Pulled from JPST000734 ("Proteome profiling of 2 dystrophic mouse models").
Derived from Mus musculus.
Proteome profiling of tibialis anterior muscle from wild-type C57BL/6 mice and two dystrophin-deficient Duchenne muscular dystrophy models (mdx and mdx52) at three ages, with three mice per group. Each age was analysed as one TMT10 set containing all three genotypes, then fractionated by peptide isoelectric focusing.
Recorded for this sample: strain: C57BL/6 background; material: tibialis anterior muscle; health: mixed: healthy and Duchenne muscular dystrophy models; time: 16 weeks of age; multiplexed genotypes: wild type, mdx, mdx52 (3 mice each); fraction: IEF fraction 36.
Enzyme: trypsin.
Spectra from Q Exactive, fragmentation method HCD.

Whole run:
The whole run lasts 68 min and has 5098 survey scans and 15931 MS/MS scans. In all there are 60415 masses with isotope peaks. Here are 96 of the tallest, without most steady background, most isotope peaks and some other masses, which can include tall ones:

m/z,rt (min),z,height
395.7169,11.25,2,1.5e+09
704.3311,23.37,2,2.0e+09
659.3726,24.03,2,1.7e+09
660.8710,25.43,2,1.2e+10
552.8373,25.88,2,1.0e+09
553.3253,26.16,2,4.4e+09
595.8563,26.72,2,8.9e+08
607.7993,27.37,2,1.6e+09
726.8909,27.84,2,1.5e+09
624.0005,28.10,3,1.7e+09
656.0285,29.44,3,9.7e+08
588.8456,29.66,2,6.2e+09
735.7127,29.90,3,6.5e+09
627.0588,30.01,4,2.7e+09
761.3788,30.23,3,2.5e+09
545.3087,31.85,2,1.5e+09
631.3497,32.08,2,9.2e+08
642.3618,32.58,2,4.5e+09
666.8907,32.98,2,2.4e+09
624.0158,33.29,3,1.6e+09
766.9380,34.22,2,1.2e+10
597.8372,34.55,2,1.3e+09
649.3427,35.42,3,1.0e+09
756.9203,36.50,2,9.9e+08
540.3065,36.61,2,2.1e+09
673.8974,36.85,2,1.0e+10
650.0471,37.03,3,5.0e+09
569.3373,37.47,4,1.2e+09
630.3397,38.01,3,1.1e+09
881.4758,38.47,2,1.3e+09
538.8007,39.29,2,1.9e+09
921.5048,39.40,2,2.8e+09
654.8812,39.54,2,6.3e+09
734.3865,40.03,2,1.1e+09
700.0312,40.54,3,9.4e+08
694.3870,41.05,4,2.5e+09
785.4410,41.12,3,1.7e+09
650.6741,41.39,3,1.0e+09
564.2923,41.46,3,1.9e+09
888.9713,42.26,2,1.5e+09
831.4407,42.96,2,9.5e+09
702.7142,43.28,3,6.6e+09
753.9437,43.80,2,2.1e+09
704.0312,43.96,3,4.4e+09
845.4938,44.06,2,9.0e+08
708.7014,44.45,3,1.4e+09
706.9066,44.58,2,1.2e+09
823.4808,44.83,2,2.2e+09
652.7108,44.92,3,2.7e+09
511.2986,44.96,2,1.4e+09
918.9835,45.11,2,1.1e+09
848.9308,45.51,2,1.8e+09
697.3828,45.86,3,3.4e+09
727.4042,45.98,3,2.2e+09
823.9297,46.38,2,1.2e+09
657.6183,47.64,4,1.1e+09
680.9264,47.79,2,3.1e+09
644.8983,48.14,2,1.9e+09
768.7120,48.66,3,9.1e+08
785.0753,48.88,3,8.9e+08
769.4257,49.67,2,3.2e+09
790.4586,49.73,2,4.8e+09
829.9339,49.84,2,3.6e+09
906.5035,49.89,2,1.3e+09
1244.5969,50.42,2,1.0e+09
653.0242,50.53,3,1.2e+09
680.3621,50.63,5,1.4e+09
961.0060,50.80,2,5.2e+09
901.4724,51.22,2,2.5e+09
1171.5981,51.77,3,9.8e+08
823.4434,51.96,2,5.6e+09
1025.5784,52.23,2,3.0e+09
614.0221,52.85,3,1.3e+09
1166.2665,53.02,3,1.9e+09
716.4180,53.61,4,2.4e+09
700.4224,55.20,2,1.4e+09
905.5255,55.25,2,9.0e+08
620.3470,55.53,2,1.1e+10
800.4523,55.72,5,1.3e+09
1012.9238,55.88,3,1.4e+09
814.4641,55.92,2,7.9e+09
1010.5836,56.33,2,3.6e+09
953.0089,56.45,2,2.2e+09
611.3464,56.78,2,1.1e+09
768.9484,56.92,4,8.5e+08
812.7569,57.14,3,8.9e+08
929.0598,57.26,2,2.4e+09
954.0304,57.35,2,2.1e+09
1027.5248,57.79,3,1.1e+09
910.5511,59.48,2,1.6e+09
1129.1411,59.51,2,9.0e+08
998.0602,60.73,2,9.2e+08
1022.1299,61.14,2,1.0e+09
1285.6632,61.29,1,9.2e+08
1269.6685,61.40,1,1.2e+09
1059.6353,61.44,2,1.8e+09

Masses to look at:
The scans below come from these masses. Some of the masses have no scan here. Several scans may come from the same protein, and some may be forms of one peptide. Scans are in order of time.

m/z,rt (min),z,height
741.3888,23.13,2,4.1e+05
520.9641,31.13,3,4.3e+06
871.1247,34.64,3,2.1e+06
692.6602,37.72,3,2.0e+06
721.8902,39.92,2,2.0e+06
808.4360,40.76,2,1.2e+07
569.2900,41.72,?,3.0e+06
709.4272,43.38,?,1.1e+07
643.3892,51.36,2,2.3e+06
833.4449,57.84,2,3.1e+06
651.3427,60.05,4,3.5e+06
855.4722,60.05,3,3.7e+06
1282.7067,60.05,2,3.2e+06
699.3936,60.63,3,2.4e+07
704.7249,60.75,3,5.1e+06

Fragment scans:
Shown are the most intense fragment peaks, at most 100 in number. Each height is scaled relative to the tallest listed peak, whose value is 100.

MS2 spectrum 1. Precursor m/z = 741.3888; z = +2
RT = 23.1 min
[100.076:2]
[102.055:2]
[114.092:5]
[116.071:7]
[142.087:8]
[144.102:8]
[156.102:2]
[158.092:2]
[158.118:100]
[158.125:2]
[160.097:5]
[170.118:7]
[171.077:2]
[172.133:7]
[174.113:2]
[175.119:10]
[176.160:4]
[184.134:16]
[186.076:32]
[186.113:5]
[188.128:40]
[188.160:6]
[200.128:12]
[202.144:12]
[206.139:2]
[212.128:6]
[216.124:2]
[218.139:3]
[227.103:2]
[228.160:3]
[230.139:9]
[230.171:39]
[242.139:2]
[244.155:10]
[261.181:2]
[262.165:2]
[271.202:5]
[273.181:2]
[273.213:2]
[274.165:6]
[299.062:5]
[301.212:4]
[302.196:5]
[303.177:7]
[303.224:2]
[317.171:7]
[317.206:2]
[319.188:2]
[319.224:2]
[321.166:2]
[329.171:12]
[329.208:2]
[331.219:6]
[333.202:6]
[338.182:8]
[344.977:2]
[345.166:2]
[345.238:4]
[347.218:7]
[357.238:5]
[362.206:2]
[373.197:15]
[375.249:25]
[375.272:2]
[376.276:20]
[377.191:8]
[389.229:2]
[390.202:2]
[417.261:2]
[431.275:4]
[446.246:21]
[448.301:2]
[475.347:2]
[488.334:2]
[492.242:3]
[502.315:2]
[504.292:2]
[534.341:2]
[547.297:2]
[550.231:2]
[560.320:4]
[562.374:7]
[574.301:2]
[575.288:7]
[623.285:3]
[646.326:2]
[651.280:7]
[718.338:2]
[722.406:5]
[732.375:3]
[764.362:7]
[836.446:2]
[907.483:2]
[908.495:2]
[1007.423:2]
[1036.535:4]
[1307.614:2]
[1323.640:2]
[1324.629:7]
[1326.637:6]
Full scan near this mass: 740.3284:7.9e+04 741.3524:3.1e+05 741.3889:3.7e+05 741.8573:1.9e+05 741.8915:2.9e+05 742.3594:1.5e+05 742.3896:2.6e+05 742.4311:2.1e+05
Top hit: (tmt)-TDEANC(cam)SVK(tmt) - strong
From: Basement membrane-specific heparan sulfate proteoglycan core protein (Hspg2, Q05793)
Labelled peaks: 102.06 is imm. E; 230.17 is cleaved tag; 303.22 is a1; 331.22 is b1; 376.28 is y1; 446.25 is b2; 475.35 is y2; 547.30 is a3; 562.37 is y3; 575.29 is b3; 646.33 is b4; 722.41 is y4; 732.38 is p-18^2; 836.45 is y5; 907.48 is y6; 1007.42 is b7; 1036.54 is y7

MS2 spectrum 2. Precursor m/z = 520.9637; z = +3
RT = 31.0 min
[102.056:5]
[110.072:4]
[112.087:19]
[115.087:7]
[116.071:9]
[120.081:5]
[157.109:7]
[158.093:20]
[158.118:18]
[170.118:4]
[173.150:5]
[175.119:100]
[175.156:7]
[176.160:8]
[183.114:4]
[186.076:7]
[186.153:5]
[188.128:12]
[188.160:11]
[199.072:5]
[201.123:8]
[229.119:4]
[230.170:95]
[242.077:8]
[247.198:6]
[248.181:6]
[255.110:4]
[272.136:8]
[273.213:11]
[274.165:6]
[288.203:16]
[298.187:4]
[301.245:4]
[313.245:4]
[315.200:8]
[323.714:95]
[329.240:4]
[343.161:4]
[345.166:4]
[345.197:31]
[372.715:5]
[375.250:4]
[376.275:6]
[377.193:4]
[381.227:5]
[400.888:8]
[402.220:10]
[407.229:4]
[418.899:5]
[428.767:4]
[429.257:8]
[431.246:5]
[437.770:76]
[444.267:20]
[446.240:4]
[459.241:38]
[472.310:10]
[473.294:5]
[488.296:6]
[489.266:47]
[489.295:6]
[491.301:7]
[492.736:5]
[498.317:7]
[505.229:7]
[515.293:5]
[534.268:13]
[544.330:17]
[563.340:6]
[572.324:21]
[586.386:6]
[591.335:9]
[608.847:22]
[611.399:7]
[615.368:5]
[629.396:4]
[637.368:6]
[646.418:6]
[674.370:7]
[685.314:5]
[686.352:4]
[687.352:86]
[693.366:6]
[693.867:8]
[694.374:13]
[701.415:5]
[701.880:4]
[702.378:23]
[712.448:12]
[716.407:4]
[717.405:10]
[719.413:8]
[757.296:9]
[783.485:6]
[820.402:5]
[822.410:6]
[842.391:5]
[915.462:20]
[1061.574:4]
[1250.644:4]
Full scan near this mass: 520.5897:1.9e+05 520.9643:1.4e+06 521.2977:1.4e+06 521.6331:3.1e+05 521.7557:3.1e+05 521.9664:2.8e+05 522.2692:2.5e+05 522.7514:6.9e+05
Top hit: (tmt)-DGGLDLDK(tmt)NR - very strong
From: Rho guanine nucleotide exchange factor 17 (Arhgef17, Q80U35)
Labelled peaks: 112.09 is imm. R-17; 157.11 is y1-18; 158.09 is y1-17; 175.12 is y1; 201.12 is internal-LD-28; 229.12 is internal-LD; 230.17 is cleaved tag; 272.14 is y2-17; 315.20 is y3-17^2; 323.71 is y3^2; 343.16 is internal-GGLD; 345.20 is b1; 372.72 is y4-17^2; 381.23 is y4^2; 402.22 is b2; 428.77 is y5-18^2; 429.26 is y5-17^2; 431.25 is a3; 437.77 is y5^2; 459.24 is b3; 472.31 is internal-K(tmt)N; 473.29 is internal-DK(tmt); 515.29 is p-17^3; 544.33 is a4; 572.32 is b4; 608.85 is y9^2; 629.40 is y3-17; 646.42 is y3; 687.35 is b5; 915.46 is b7

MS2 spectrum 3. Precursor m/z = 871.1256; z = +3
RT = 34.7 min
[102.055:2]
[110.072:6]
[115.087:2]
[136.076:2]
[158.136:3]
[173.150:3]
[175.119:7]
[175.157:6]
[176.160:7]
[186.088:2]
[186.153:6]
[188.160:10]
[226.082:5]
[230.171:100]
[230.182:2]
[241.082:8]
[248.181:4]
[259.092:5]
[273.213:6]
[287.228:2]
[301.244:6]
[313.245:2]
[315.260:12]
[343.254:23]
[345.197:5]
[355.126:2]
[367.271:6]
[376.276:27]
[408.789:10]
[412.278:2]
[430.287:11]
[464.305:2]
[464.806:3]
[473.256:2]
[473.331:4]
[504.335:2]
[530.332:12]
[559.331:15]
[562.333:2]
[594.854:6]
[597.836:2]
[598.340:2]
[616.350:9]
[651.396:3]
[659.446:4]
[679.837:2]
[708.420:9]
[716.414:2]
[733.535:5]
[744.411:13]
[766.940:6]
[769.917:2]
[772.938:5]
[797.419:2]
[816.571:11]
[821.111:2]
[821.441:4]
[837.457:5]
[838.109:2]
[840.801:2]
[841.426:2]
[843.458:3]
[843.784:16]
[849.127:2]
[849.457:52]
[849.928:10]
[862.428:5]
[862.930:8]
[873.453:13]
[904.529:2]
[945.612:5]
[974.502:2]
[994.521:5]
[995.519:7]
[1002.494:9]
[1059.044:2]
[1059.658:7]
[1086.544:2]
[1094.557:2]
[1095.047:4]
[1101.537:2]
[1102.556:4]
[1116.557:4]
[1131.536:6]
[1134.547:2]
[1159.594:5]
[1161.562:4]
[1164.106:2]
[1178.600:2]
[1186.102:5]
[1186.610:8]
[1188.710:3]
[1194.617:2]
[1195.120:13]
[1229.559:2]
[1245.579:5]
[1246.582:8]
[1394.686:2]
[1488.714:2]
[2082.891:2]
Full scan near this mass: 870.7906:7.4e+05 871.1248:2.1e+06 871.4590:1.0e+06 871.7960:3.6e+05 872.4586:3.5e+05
Top hit: (tmt)-LSEGQEEENLENEM(ox)K(tmt)K(tmt) as its M+1 isotope - very strong
From: Rab GTPase-binding effector protein 1 (Rabep1, O35551)
Labelled peaks: 102.06 is imm. E; 230.17 is cleaved tag; 315.26 is a1; 343.25 is b1; 367.27 is y2^2; 376.28 is y1; 412.28 is b2-18; 430.29 is b2; 530.33 is y5-64^2; 559.33 is b3; 562.33 is y5^2; 598.34 is b4-18; 616.35 is b4; 716.41 is a5; 733.54 is y2; 744.41 is b5; 816.57 is y3-64; 849.46 is p-64^3; 873.45 is b6; 945.61 is y4-64; 974.50 is a7; 1002.49 is b7; 1059.66 is y5-64; 1131.54 is b8; 1245.58 is b9; 1246.58 is b9 13C

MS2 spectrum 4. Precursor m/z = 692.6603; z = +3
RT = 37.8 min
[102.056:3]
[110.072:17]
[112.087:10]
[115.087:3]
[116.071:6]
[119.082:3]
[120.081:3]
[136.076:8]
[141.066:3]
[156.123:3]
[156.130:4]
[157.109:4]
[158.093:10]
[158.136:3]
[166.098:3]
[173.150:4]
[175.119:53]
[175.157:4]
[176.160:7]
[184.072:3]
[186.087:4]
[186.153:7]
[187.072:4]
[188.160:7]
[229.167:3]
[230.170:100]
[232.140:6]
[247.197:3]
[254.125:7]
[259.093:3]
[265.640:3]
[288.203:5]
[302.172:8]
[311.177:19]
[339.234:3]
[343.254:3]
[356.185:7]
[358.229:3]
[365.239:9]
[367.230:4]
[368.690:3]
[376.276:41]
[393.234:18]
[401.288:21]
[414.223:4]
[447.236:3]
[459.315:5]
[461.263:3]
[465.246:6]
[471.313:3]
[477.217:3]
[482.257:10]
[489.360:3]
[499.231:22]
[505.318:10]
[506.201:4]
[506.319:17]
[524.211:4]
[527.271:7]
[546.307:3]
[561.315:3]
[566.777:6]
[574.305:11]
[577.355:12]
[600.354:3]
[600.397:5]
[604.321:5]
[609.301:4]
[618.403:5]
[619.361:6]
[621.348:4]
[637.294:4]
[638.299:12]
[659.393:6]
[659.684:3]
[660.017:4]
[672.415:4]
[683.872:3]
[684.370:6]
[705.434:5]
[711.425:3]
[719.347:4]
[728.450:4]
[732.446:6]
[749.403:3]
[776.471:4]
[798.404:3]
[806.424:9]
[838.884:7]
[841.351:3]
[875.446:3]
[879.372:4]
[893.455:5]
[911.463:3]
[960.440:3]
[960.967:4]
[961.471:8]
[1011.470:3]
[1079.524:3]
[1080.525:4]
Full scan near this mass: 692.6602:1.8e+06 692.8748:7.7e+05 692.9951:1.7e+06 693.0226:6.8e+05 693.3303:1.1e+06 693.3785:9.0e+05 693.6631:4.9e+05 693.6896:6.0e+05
Top hit: (tmt)-YLADGGSADTC(cam)DE(me)FRR - strong
From: Ankyrin repeat domain-containing protein 2 (Ankrd2, Q9WV06)
Labelled peaks: 112.09 is imm. R-17; 120.08 is imm. F; 136.08 is imm. Y; 157.11 is y1-18; 158.09 is y1-17; 175.12 is y1; 230.17 is cleaved tag; 302.17 is y4-18^2; 311.18 is y4^2; 365.24 is a1; 368.69 is y5^2; 393.23 is b1; 447.24 is internal-E(me)FR; 461.26 is y3-17; 499.23 is y7^2; 506.32 is b2; 577.36 is b3; 604.32 is y4-17; 621.35 is y4; 719.35 is y5-17; 749.40 is b5; 806.42 is b6; 875.45 is b7-18; 879.37 is y6-17; 893.46 is b7; 1079.52 is b9

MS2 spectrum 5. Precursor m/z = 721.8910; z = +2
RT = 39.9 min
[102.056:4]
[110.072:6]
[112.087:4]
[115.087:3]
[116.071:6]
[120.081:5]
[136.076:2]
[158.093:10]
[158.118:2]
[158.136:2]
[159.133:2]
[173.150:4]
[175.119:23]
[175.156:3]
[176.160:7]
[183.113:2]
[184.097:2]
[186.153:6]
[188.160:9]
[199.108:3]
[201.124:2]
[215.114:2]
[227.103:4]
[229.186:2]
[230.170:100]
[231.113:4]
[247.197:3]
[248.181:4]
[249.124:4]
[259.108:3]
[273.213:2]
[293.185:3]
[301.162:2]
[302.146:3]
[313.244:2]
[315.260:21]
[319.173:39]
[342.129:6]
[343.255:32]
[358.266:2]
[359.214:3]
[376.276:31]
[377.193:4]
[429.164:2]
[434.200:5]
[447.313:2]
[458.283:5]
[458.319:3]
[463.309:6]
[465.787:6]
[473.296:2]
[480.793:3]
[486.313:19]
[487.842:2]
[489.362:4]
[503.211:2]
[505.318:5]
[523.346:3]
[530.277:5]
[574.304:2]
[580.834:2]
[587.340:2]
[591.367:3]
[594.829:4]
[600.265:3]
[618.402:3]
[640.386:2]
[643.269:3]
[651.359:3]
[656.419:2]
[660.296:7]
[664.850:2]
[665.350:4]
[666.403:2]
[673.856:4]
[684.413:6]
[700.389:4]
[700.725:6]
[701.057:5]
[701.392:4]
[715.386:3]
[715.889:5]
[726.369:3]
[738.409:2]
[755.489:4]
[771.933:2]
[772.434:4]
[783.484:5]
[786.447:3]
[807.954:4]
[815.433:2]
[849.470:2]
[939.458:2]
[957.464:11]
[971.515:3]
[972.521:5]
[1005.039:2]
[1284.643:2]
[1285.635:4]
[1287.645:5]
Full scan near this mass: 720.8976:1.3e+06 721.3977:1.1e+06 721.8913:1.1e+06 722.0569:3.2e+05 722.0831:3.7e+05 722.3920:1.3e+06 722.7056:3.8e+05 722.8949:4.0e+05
Top hit: (tmt)-LE(me)PTVPEDSGR - strong
From: Basement membrane-specific heparan sulfate proteoglycan core protein (Hspg2, Q05793)
Labelled peaks: 102.06 is imm. E; 112.09 is imm. R-17; 158.09 is y1-17; 175.12 is y1; 215.11 is y2-17; 230.17 is cleaved tag; 301.16 is y3-18; 302.15 is y3-17; 315.26 is a1; 319.17 is y3; 342.13 is internal-PED; 343.26 is b1; 429.16 is internal-PEDS; 434.20 is y4; 458.32 is a2; 486.31 is b2; 643.27 is y6-17; 656.42 is a4; 660.30 is y6; 666.40 is b4-18; 684.41 is b4; 755.49 is a5; 783.48 is b5; 939.46 is y9-18; 957.46 is y9

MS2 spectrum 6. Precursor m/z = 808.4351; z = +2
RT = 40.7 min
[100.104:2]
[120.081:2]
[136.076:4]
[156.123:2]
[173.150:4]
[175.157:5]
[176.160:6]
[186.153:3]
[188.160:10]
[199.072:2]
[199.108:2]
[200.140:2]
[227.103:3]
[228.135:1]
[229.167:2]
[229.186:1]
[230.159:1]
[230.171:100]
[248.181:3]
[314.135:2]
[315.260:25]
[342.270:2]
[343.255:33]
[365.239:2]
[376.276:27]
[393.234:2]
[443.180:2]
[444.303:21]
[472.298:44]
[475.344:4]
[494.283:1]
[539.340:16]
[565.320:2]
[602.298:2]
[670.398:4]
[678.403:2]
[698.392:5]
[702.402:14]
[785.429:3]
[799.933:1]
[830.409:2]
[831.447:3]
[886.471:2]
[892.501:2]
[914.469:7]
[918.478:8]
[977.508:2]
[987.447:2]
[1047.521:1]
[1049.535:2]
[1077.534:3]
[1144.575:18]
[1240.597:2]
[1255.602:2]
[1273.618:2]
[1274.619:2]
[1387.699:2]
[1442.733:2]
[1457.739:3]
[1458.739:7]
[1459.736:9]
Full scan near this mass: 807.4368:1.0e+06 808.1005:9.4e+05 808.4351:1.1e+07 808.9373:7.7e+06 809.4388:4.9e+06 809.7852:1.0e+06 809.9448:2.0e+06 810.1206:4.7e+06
Top hit: (tmt)-LEPESEYYK(tmt) - very strong
From: Angiopoietin-related protein 2 (Angptl2, Q9R045)
Labelled peaks: 136.08 is imm. Y; 199.11 is internal-EP-28; 227.10 is internal-EP; 230.17 is cleaved tag; 314.14 is internal-PES; 315.26 is a1; 343.26 is b1; 376.28 is y1; 443.18 is internal-EPES; 444.30 is a2; 472.30 is b2; 539.34 is y2; 670.40 is a4; 698.39 is b4; 702.40 is y3; 785.43 is b5; 831.45 is y4; 886.47 is a6; 914.47 is b6; 918.48 is y5; 1047.52 is y6; 1049.54 is a7; 1077.53 is b7; 1144.58 is y7; 1240.60 is b8; 1255.60 is y8-18; 1273.62 is y8; 1274.62 is y8 13C

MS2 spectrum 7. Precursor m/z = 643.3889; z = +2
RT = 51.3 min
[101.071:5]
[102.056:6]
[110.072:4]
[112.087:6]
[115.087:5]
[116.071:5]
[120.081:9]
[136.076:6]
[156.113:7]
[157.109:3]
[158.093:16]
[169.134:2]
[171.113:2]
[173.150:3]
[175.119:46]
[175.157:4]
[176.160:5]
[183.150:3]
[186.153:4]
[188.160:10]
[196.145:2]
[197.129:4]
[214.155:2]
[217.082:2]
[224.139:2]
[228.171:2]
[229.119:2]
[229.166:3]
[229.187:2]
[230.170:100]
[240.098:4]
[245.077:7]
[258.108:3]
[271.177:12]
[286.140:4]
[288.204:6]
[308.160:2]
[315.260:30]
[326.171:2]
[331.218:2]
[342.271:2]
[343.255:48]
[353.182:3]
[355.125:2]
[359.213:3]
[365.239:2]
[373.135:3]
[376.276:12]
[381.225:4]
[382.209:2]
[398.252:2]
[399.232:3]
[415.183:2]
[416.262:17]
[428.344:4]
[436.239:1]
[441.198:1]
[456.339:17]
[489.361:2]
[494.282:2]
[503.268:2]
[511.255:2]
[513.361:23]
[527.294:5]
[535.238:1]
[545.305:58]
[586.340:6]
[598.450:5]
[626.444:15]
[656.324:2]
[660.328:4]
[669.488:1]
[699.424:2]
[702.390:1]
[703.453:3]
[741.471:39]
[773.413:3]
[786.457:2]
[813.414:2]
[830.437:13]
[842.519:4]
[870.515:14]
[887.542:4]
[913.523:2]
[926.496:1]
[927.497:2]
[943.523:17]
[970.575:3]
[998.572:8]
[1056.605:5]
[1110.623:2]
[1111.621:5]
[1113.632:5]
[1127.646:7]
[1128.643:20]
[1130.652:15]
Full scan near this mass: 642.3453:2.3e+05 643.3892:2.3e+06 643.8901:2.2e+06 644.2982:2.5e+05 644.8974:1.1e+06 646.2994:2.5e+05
Top hit: (tmt)-LLGLDEQLR - very strong
From: Protein ITPRID2 (Itprid2, Q922B9)
Labelled peaks: 101.07 is imm. Q; 102.06 is imm. E; 112.09 is imm. R-17; 157.11 is y1-18; 158.09 is y1-17; 171.11 is internal-LG; 175.12 is y1; 217.08 is internal-DE-28; 229.12 is internal-LD; 230.17 is cleaved tag; 240.10 is internal-EQ-18; 245.08 is internal-DE; 258.11 is internal-EQ; 271.18 is y2-17; 286.14 is internal-GLD; 288.20 is y2; 315.26 is a1; 343.26 is b1; 355.13 is internal-DEQ-18; 373.14 is internal-DEQ; 398.25 is y3-18; 399.23 is y3-17; 415.18 is internal-GLDE; 416.26 is y3; 428.34 is a2; 456.34 is b2; 513.36 is b3; 527.29 is y4-18; 545.31 is y4; 598.45 is a4; 626.44 is b4; 660.33 is y5; 741.47 is b5; 773.41 is y6; 813.41 is y7-17; 830.44 is y7; 842.52 is a6; 870.52 is b6; 926.50 is y8-17; 927.50 is y8-17 13C; 943.52 is y8; 970.58 is a7; 998.57 is b7

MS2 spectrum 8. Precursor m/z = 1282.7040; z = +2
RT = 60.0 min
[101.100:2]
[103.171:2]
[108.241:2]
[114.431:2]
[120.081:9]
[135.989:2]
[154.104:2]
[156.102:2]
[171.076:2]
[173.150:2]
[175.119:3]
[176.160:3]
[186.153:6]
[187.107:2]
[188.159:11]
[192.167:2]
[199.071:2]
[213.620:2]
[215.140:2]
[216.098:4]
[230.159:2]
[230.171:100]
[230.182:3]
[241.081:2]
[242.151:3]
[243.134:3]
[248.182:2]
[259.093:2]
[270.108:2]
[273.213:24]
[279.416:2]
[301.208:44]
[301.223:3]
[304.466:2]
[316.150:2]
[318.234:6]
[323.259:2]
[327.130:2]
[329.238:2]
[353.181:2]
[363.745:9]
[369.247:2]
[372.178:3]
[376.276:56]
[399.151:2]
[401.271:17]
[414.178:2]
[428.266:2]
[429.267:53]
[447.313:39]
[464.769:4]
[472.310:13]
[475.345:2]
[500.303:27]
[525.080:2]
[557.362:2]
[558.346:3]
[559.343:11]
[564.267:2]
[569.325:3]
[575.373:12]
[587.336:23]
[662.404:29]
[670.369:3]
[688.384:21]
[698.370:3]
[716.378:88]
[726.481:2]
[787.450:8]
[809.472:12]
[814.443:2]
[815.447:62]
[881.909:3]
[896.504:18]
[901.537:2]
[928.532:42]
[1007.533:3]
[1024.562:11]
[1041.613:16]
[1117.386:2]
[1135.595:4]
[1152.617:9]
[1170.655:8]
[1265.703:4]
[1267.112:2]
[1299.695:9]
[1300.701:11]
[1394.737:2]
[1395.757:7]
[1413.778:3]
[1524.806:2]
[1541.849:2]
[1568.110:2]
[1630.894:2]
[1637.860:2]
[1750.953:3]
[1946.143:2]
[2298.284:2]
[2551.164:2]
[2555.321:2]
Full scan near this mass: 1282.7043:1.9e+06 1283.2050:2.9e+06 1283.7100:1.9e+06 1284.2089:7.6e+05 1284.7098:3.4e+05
Top hit: (tmt)-AQASEVLLEELQQSFSQAK(tmt) - very strong
From: Rab GTPase-binding effector protein 1 (Rabep1, O35551)
Labelled peaks: 120.08 is imm. F; 215.14 is internal-LE-28; 216.10 is internal-QS; 230.17 is cleaved tag; 241.08 is internal-EE-18; 242.15 is internal-LQ; 243.13 is internal-LE; 259.09 is internal-EE; 273.21 is a1; 301.21 is b1; 316.15 is internal-SEV; 372.18 is internal-LEE; 376.28 is y1; 401.27 is a2; 429.27 is b2; 447.31 is y2; 472.31 is a3; 500.30 is b3; 557.36 is y3-18; 558.35 is y3-17; 559.34 is a4; 569.33 is b4-18; 575.37 is y3; 587.34 is b4; 662.40 is y4; 688.38 is a5; 698.37 is b5-18; 716.38 is b5; 787.45 is a6; 809.47 is y5; 815.45 is b6; 896.50 is y6; 928.53 is b7; 1007.53 is y7-17; 1024.56 is y7; 1041.61 is b8; 1135.60 is y8-17; 1152.62 is y8; 1170.66 is b9; 1265.70 is y9; 1299.70 is b10; 1300.70 is b10 13C; 1394.74 is y10; 1395.76 is b11-17

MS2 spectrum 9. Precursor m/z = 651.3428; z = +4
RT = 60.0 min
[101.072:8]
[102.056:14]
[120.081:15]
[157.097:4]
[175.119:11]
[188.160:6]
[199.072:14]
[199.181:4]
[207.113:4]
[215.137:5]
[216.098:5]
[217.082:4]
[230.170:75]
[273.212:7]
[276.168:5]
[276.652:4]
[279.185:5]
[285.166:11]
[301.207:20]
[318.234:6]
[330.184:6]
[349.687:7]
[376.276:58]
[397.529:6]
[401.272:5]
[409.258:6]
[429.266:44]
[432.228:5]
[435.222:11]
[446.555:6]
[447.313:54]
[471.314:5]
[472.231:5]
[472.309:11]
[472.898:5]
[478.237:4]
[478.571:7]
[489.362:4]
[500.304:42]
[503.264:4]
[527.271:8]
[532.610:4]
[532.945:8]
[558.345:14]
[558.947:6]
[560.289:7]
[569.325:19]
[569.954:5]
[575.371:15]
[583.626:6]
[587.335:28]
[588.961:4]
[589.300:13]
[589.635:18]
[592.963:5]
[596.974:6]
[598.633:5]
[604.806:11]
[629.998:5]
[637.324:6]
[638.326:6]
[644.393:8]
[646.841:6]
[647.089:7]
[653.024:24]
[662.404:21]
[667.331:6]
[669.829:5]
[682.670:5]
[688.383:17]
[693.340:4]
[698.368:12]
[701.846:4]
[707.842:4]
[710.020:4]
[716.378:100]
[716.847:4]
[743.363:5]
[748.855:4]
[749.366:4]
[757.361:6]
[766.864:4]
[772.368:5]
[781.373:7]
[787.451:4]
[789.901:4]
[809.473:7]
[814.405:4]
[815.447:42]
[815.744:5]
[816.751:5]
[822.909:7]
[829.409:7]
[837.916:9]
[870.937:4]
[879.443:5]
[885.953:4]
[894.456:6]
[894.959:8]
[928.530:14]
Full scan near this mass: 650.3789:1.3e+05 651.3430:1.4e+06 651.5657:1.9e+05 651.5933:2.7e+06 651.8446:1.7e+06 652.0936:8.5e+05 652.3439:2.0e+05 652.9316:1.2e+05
Compared with scan 8, this peptide measures about 37.95 Da heavier. Shared peaks include that scan's b5, b6, b7, y1, y2, y3, y4 and y5.
Top hit: (tmt)-AQASEVLLEELQQSFSQAK(tmt) with a calcium ion in place of two protons (+37.947 Da) (unlocalised) - strong
From: Rab GTPase-binding effector protein 1 (Rabep1, O35551)
Labelled peaks: 101.07 is imm. Q; 102.06 is imm. E; 120.08 is imm. F; 199.07 is internal-SE-18; 216.10 is internal-QS; 217.08 is internal-SE; 230.17 is cleaved tag; 273.21 is a1; 301.21 is b1; 376.28 is y1; 401.27 is a2; 429.27 is b2; 447.31 is y2; 472.31 is a3; 500.30 is b3; 558.35 is y3-17; 569.33 is b4-18; 575.37 is y3; 587.34 is b4; 644.39 is y4-18; 646.84 is p-18^4; 647.09 is p-17^4; 662.40 is y4; 688.38 is a5; 698.37 is b5-18; 716.38 is b5; 772.37 is y11-18^2; 781.37 is y11^2; 787.45 is a6; 809.47 is y5; 815.45 is b6; 829.41 is y12-17^2; 837.92 is y12^2; 894.46 is y13^2; 894.96 is y13^2 13C; 928.53 is b7

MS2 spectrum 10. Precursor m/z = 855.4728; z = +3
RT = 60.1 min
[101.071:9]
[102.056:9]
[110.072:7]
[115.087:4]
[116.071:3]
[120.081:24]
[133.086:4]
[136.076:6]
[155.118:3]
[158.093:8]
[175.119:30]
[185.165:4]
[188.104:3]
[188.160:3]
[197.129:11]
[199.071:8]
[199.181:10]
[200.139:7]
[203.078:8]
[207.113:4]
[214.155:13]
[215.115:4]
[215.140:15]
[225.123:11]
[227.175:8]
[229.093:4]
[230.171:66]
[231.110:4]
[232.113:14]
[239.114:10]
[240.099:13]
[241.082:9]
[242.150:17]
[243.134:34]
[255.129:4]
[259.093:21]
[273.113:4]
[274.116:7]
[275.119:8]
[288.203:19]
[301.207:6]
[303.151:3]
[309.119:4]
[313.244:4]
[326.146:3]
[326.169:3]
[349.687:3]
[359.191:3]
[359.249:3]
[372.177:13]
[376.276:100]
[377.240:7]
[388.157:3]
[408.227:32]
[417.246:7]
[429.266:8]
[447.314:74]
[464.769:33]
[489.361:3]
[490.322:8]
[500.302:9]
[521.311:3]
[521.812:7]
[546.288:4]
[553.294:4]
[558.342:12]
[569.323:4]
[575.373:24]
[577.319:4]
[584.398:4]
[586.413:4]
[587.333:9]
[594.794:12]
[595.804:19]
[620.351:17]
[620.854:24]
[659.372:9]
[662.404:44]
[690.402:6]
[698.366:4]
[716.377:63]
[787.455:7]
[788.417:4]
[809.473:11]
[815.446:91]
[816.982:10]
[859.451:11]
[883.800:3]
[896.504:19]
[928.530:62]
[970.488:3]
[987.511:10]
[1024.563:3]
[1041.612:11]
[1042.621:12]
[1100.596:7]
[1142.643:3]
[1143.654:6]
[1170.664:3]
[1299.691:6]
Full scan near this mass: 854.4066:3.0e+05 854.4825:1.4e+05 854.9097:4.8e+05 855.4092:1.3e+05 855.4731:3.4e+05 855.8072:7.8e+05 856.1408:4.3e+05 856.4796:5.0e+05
Same neutral mass as scan 8, in a different charge state and at about the same time. Recurring here: scan 8's b10, y1, y2, y3, y4, y5, y6 and y7.
Top hit: (tmt)-AQASEVLLEELQQSFSQAK(tmt) - very strong
From: Rab GTPase-binding effector protein 1 (Rabep1, O35551)
Labelled peaks: 101.07 is imm. Q; 102.06 is imm. E; 120.08 is imm. F; 199.18 is internal-LL-28; 214.16 is internal-LQ-28; 215.14 is internal-LE-28; 225.12 is internal-LE-18; 227.18 is internal-LL; 230.17 is cleaved tag; 241.08 is internal-EE-18; 242.15 is internal-LQ; 243.13 is internal-LE; 259.09 is internal-EE; 301.21 is b1; 359.25 is y1-17; 372.18 is internal-LEE; 376.28 is y1; 429.27 is b2; 447.31 is y2; 500.30 is b3; 558.34 is y3-17; 569.32 is b4-18; 575.37 is y3; 587.33 is b4; 662.40 is y4; 698.37 is b5-18; 716.38 is b5; 787.46 is a6; 809.47 is y5; 815.45 is b6; 896.50 is y6; 928.53 is b7; 1024.56 is y7; 1041.61 is b8; 1042.62 is b8 13C; 1170.66 is b9; 1299.69 is b10

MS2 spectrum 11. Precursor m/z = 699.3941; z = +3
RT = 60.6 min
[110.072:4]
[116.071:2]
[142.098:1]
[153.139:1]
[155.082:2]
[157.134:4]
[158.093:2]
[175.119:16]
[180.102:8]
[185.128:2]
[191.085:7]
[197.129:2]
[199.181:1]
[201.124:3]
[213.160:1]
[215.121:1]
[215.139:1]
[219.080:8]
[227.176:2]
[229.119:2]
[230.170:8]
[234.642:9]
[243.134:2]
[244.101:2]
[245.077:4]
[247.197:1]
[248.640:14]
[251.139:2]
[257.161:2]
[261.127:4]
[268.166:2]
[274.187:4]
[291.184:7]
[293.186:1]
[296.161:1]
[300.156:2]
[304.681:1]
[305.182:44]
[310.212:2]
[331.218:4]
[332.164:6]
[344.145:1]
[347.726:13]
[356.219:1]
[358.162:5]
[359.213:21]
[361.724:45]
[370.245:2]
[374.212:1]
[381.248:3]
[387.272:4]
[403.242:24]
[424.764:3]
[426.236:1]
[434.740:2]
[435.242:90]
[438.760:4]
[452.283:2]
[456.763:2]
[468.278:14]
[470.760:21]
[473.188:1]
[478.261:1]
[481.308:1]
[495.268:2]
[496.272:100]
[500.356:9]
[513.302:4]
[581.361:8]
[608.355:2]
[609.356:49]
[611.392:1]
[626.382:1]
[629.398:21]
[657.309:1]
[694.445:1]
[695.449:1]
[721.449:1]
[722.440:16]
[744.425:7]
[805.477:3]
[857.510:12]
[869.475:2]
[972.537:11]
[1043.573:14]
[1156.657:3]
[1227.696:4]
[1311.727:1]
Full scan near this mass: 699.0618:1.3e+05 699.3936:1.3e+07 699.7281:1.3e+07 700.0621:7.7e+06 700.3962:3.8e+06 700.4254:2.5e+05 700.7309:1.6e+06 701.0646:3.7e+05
Top hit: (tmt)-EHLLM(ox)ALADLDELLVR - very strong
From: Basement membrane-specific heparan sulfate proteoglycan core protein (Hspg2, Q05793)
Labelled peaks: 110.07 is imm. H; 157.13 is internal-AL-28; 158.09 is y1-17; 175.12 is y1; 185.13 is internal-AL; 191.09 is internal-M(ox)A-28; 199.18 is internal-LL-28; 201.12 is internal-DL-28; 213.16 is internal-LV; 215.14 is internal-EL-28; 219.08 is internal-M(ox)A; 227.18 is internal-LL; 229.12 is internal-DL; 230.17 is cleaved tag; 243.13 is internal-EL; 245.08 is internal-DE; 248.64 is b2^2; 257.16 is y2-17; 261.13 is internal-LM(ox); 274.19 is y2; 300.16 is internal-LAD; 305.18 is b3^2; 331.22 is a1; 332.16 is internal-LM(ox)A; 344.15 is internal-DLD; 356.22 is internal-ELL; 358.16 is internal-LDE; 359.21 is b1; 361.72 is b4^2; 370.25 is y3-17; 374.21 is internal-LLM(ox); 387.27 is y3; 426.24 is b5-18^2; 435.24 is b5^2; 468.28 is a2; 470.76 is b6^2; 473.19 is internal-DLDE; 478.26 is b2-18; 496.27 is b2; 500.36 is y4; 581.36 is a3; 609.36 is b3; 611.39 is y5-18; 629.40 is y5; 694.45 is a4; 722.44 is b4; 744.43 is y6; 805.48 is b5-64; 857.51 is y7; 869.48 is b5; 972.54 is y8; 1043.57 is y9; 1156.66 is y10; 1227.70 is y11

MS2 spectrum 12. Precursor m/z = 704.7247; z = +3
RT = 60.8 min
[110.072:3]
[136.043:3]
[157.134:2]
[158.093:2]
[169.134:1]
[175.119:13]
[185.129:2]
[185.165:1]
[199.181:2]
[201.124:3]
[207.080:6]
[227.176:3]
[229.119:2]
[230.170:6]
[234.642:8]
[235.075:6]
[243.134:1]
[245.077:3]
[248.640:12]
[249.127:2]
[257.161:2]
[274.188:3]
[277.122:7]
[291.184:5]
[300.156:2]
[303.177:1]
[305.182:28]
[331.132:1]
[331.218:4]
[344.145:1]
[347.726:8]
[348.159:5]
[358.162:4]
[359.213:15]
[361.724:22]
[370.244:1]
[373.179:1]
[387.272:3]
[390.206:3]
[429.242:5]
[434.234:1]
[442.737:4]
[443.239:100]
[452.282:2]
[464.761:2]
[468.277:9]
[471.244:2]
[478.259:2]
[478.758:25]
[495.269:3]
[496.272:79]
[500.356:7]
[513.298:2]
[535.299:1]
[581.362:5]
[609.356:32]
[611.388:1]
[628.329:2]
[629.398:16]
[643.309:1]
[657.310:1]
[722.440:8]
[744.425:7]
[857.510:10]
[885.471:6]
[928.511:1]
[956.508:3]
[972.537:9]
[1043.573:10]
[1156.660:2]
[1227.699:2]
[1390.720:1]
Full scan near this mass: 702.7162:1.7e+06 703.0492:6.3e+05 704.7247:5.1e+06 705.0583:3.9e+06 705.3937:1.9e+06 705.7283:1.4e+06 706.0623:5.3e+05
Compared with scan 11, the neutral mass is about 15.99 Da heavier. The peaks in common include scan 11's y4, y5, y6, y7, y8, y9, y10 and y11. Shifted by that mass, divided by the ion's charge: scan 11's b5 to 885.47, b5^2 to 443.24, b6^2 to 478.76.
Top hit: (tmt)-EHLLM(diox)ALADLDELLVR - strong
From: Basement membrane-specific heparan sulfate proteoglycan core protein (Hspg2, Q05793)
Labelled peaks: 110.07 is imm. H; 157.13 is internal-AL-28; 158.09 is y1-17; 175.12 is y1; 185.13 is internal-AL; 199.18 is internal-LL-28; 201.12 is internal-DL-28; 207.08 is internal-M(diox)A-28; 227.18 is internal-LL; 229.12 is internal-DL; 230.17 is cleaved tag; 235.08 is internal-M(diox)A; 243.13 is internal-EL; 245.08 is internal-DE; 248.64 is b2^2; 249.13 is internal-LM(diox)-28; 257.16 is y2-17; 274.19 is y2; 277.12 is internal-LM(diox); 300.16 is internal-LAD; 305.18 is b3^2; 331.22 is a1; 344.15 is internal-DLD; 348.16 is internal-LM(diox)A; 358.16 is internal-LDE; 359.21 is b1; 361.72 is b4^2; 370.24 is y3-17; 387.27 is y3; 390.21 is internal-LLM(diox); 434.23 is b5-18^2; 443.24 is b5^2; 468.28 is a2; 471.24 is internal-LDEL; 478.26 is b2-18; 478.76 is b6^2; 496.27 is b2; 500.36 is y4; 535.30 is b7^2; 581.36 is a3; 609.36 is b3; 611.39 is y5-18; 628.33 is b9^2; 629.40 is y5; 722.44 is b4; 744.43 is y6; 857.51 is y7; 885.47 is b5; 928.51 is a6; 956.51 is b6; 972.54 is y8; 1043.57 is y9; 1156.66 is y10; 1227.70 is y11; 1390.72 is y12

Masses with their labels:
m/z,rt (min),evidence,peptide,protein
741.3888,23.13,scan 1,(tmt)-TDEANC(cam)SVK(tmt),Hspg2
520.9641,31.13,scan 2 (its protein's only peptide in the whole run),(tmt)-DGGLDLDK(tmt)NR,Arhgef17 (rests on one peptide)
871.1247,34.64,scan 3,(tmt)-LSEGQEEENLENEM(ox)K(tmt)K(tmt) as its M+1 isotope,Rabep1
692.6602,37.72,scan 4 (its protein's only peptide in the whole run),(tmt)-YLADGGSADTC(cam)DE(me)FRR,Ankrd2 (rests on one peptide)
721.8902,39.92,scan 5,(tmt)-LE(me)PTVPEDSGR,Hspg2
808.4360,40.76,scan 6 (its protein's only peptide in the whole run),(tmt)-LEPESEYYK(tmt),Angptl2 (rests on one peptide)
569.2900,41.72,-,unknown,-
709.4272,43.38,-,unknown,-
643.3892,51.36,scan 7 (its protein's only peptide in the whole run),(tmt)-LLGLDEQLR,Itprid2 (rests on one peptide)
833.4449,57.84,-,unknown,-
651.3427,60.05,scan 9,"(tmt)-AQASEVLLEELQQSFSQAK(tmt) plus a calcium ion in place of two protons (+37.947 Da), site not determined",Rabep1
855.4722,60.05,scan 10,(tmt)-AQASEVLLEELQQSFSQAK(tmt),Rabep1
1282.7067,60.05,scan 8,(tmt)-AQASEVLLEELQQSFSQAK(tmt),Rabep1
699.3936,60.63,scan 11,(tmt)-EHLLM(ox)ALADLDELLVR,Hspg2
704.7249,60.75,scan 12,(tmt)-EHLLM(diox)ALADLDELLVR,Hspg2

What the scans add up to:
- Scans 1, 5, 11 and 12: 3 peptides of Basement membrane-specific heparan sulfate proteoglycan core protein (Hspg2, Q05793). These scans cover residues 354-362, 1479-1494 and 2673-2683 of its 3707 residues.
- Scans 3, 8, 9 and 10: 2 peptides of Rab GTPase-binding effector protein 1 (Rabep1, O35551). These scans cover residues 161-176 and 603-621 of its 862 residues.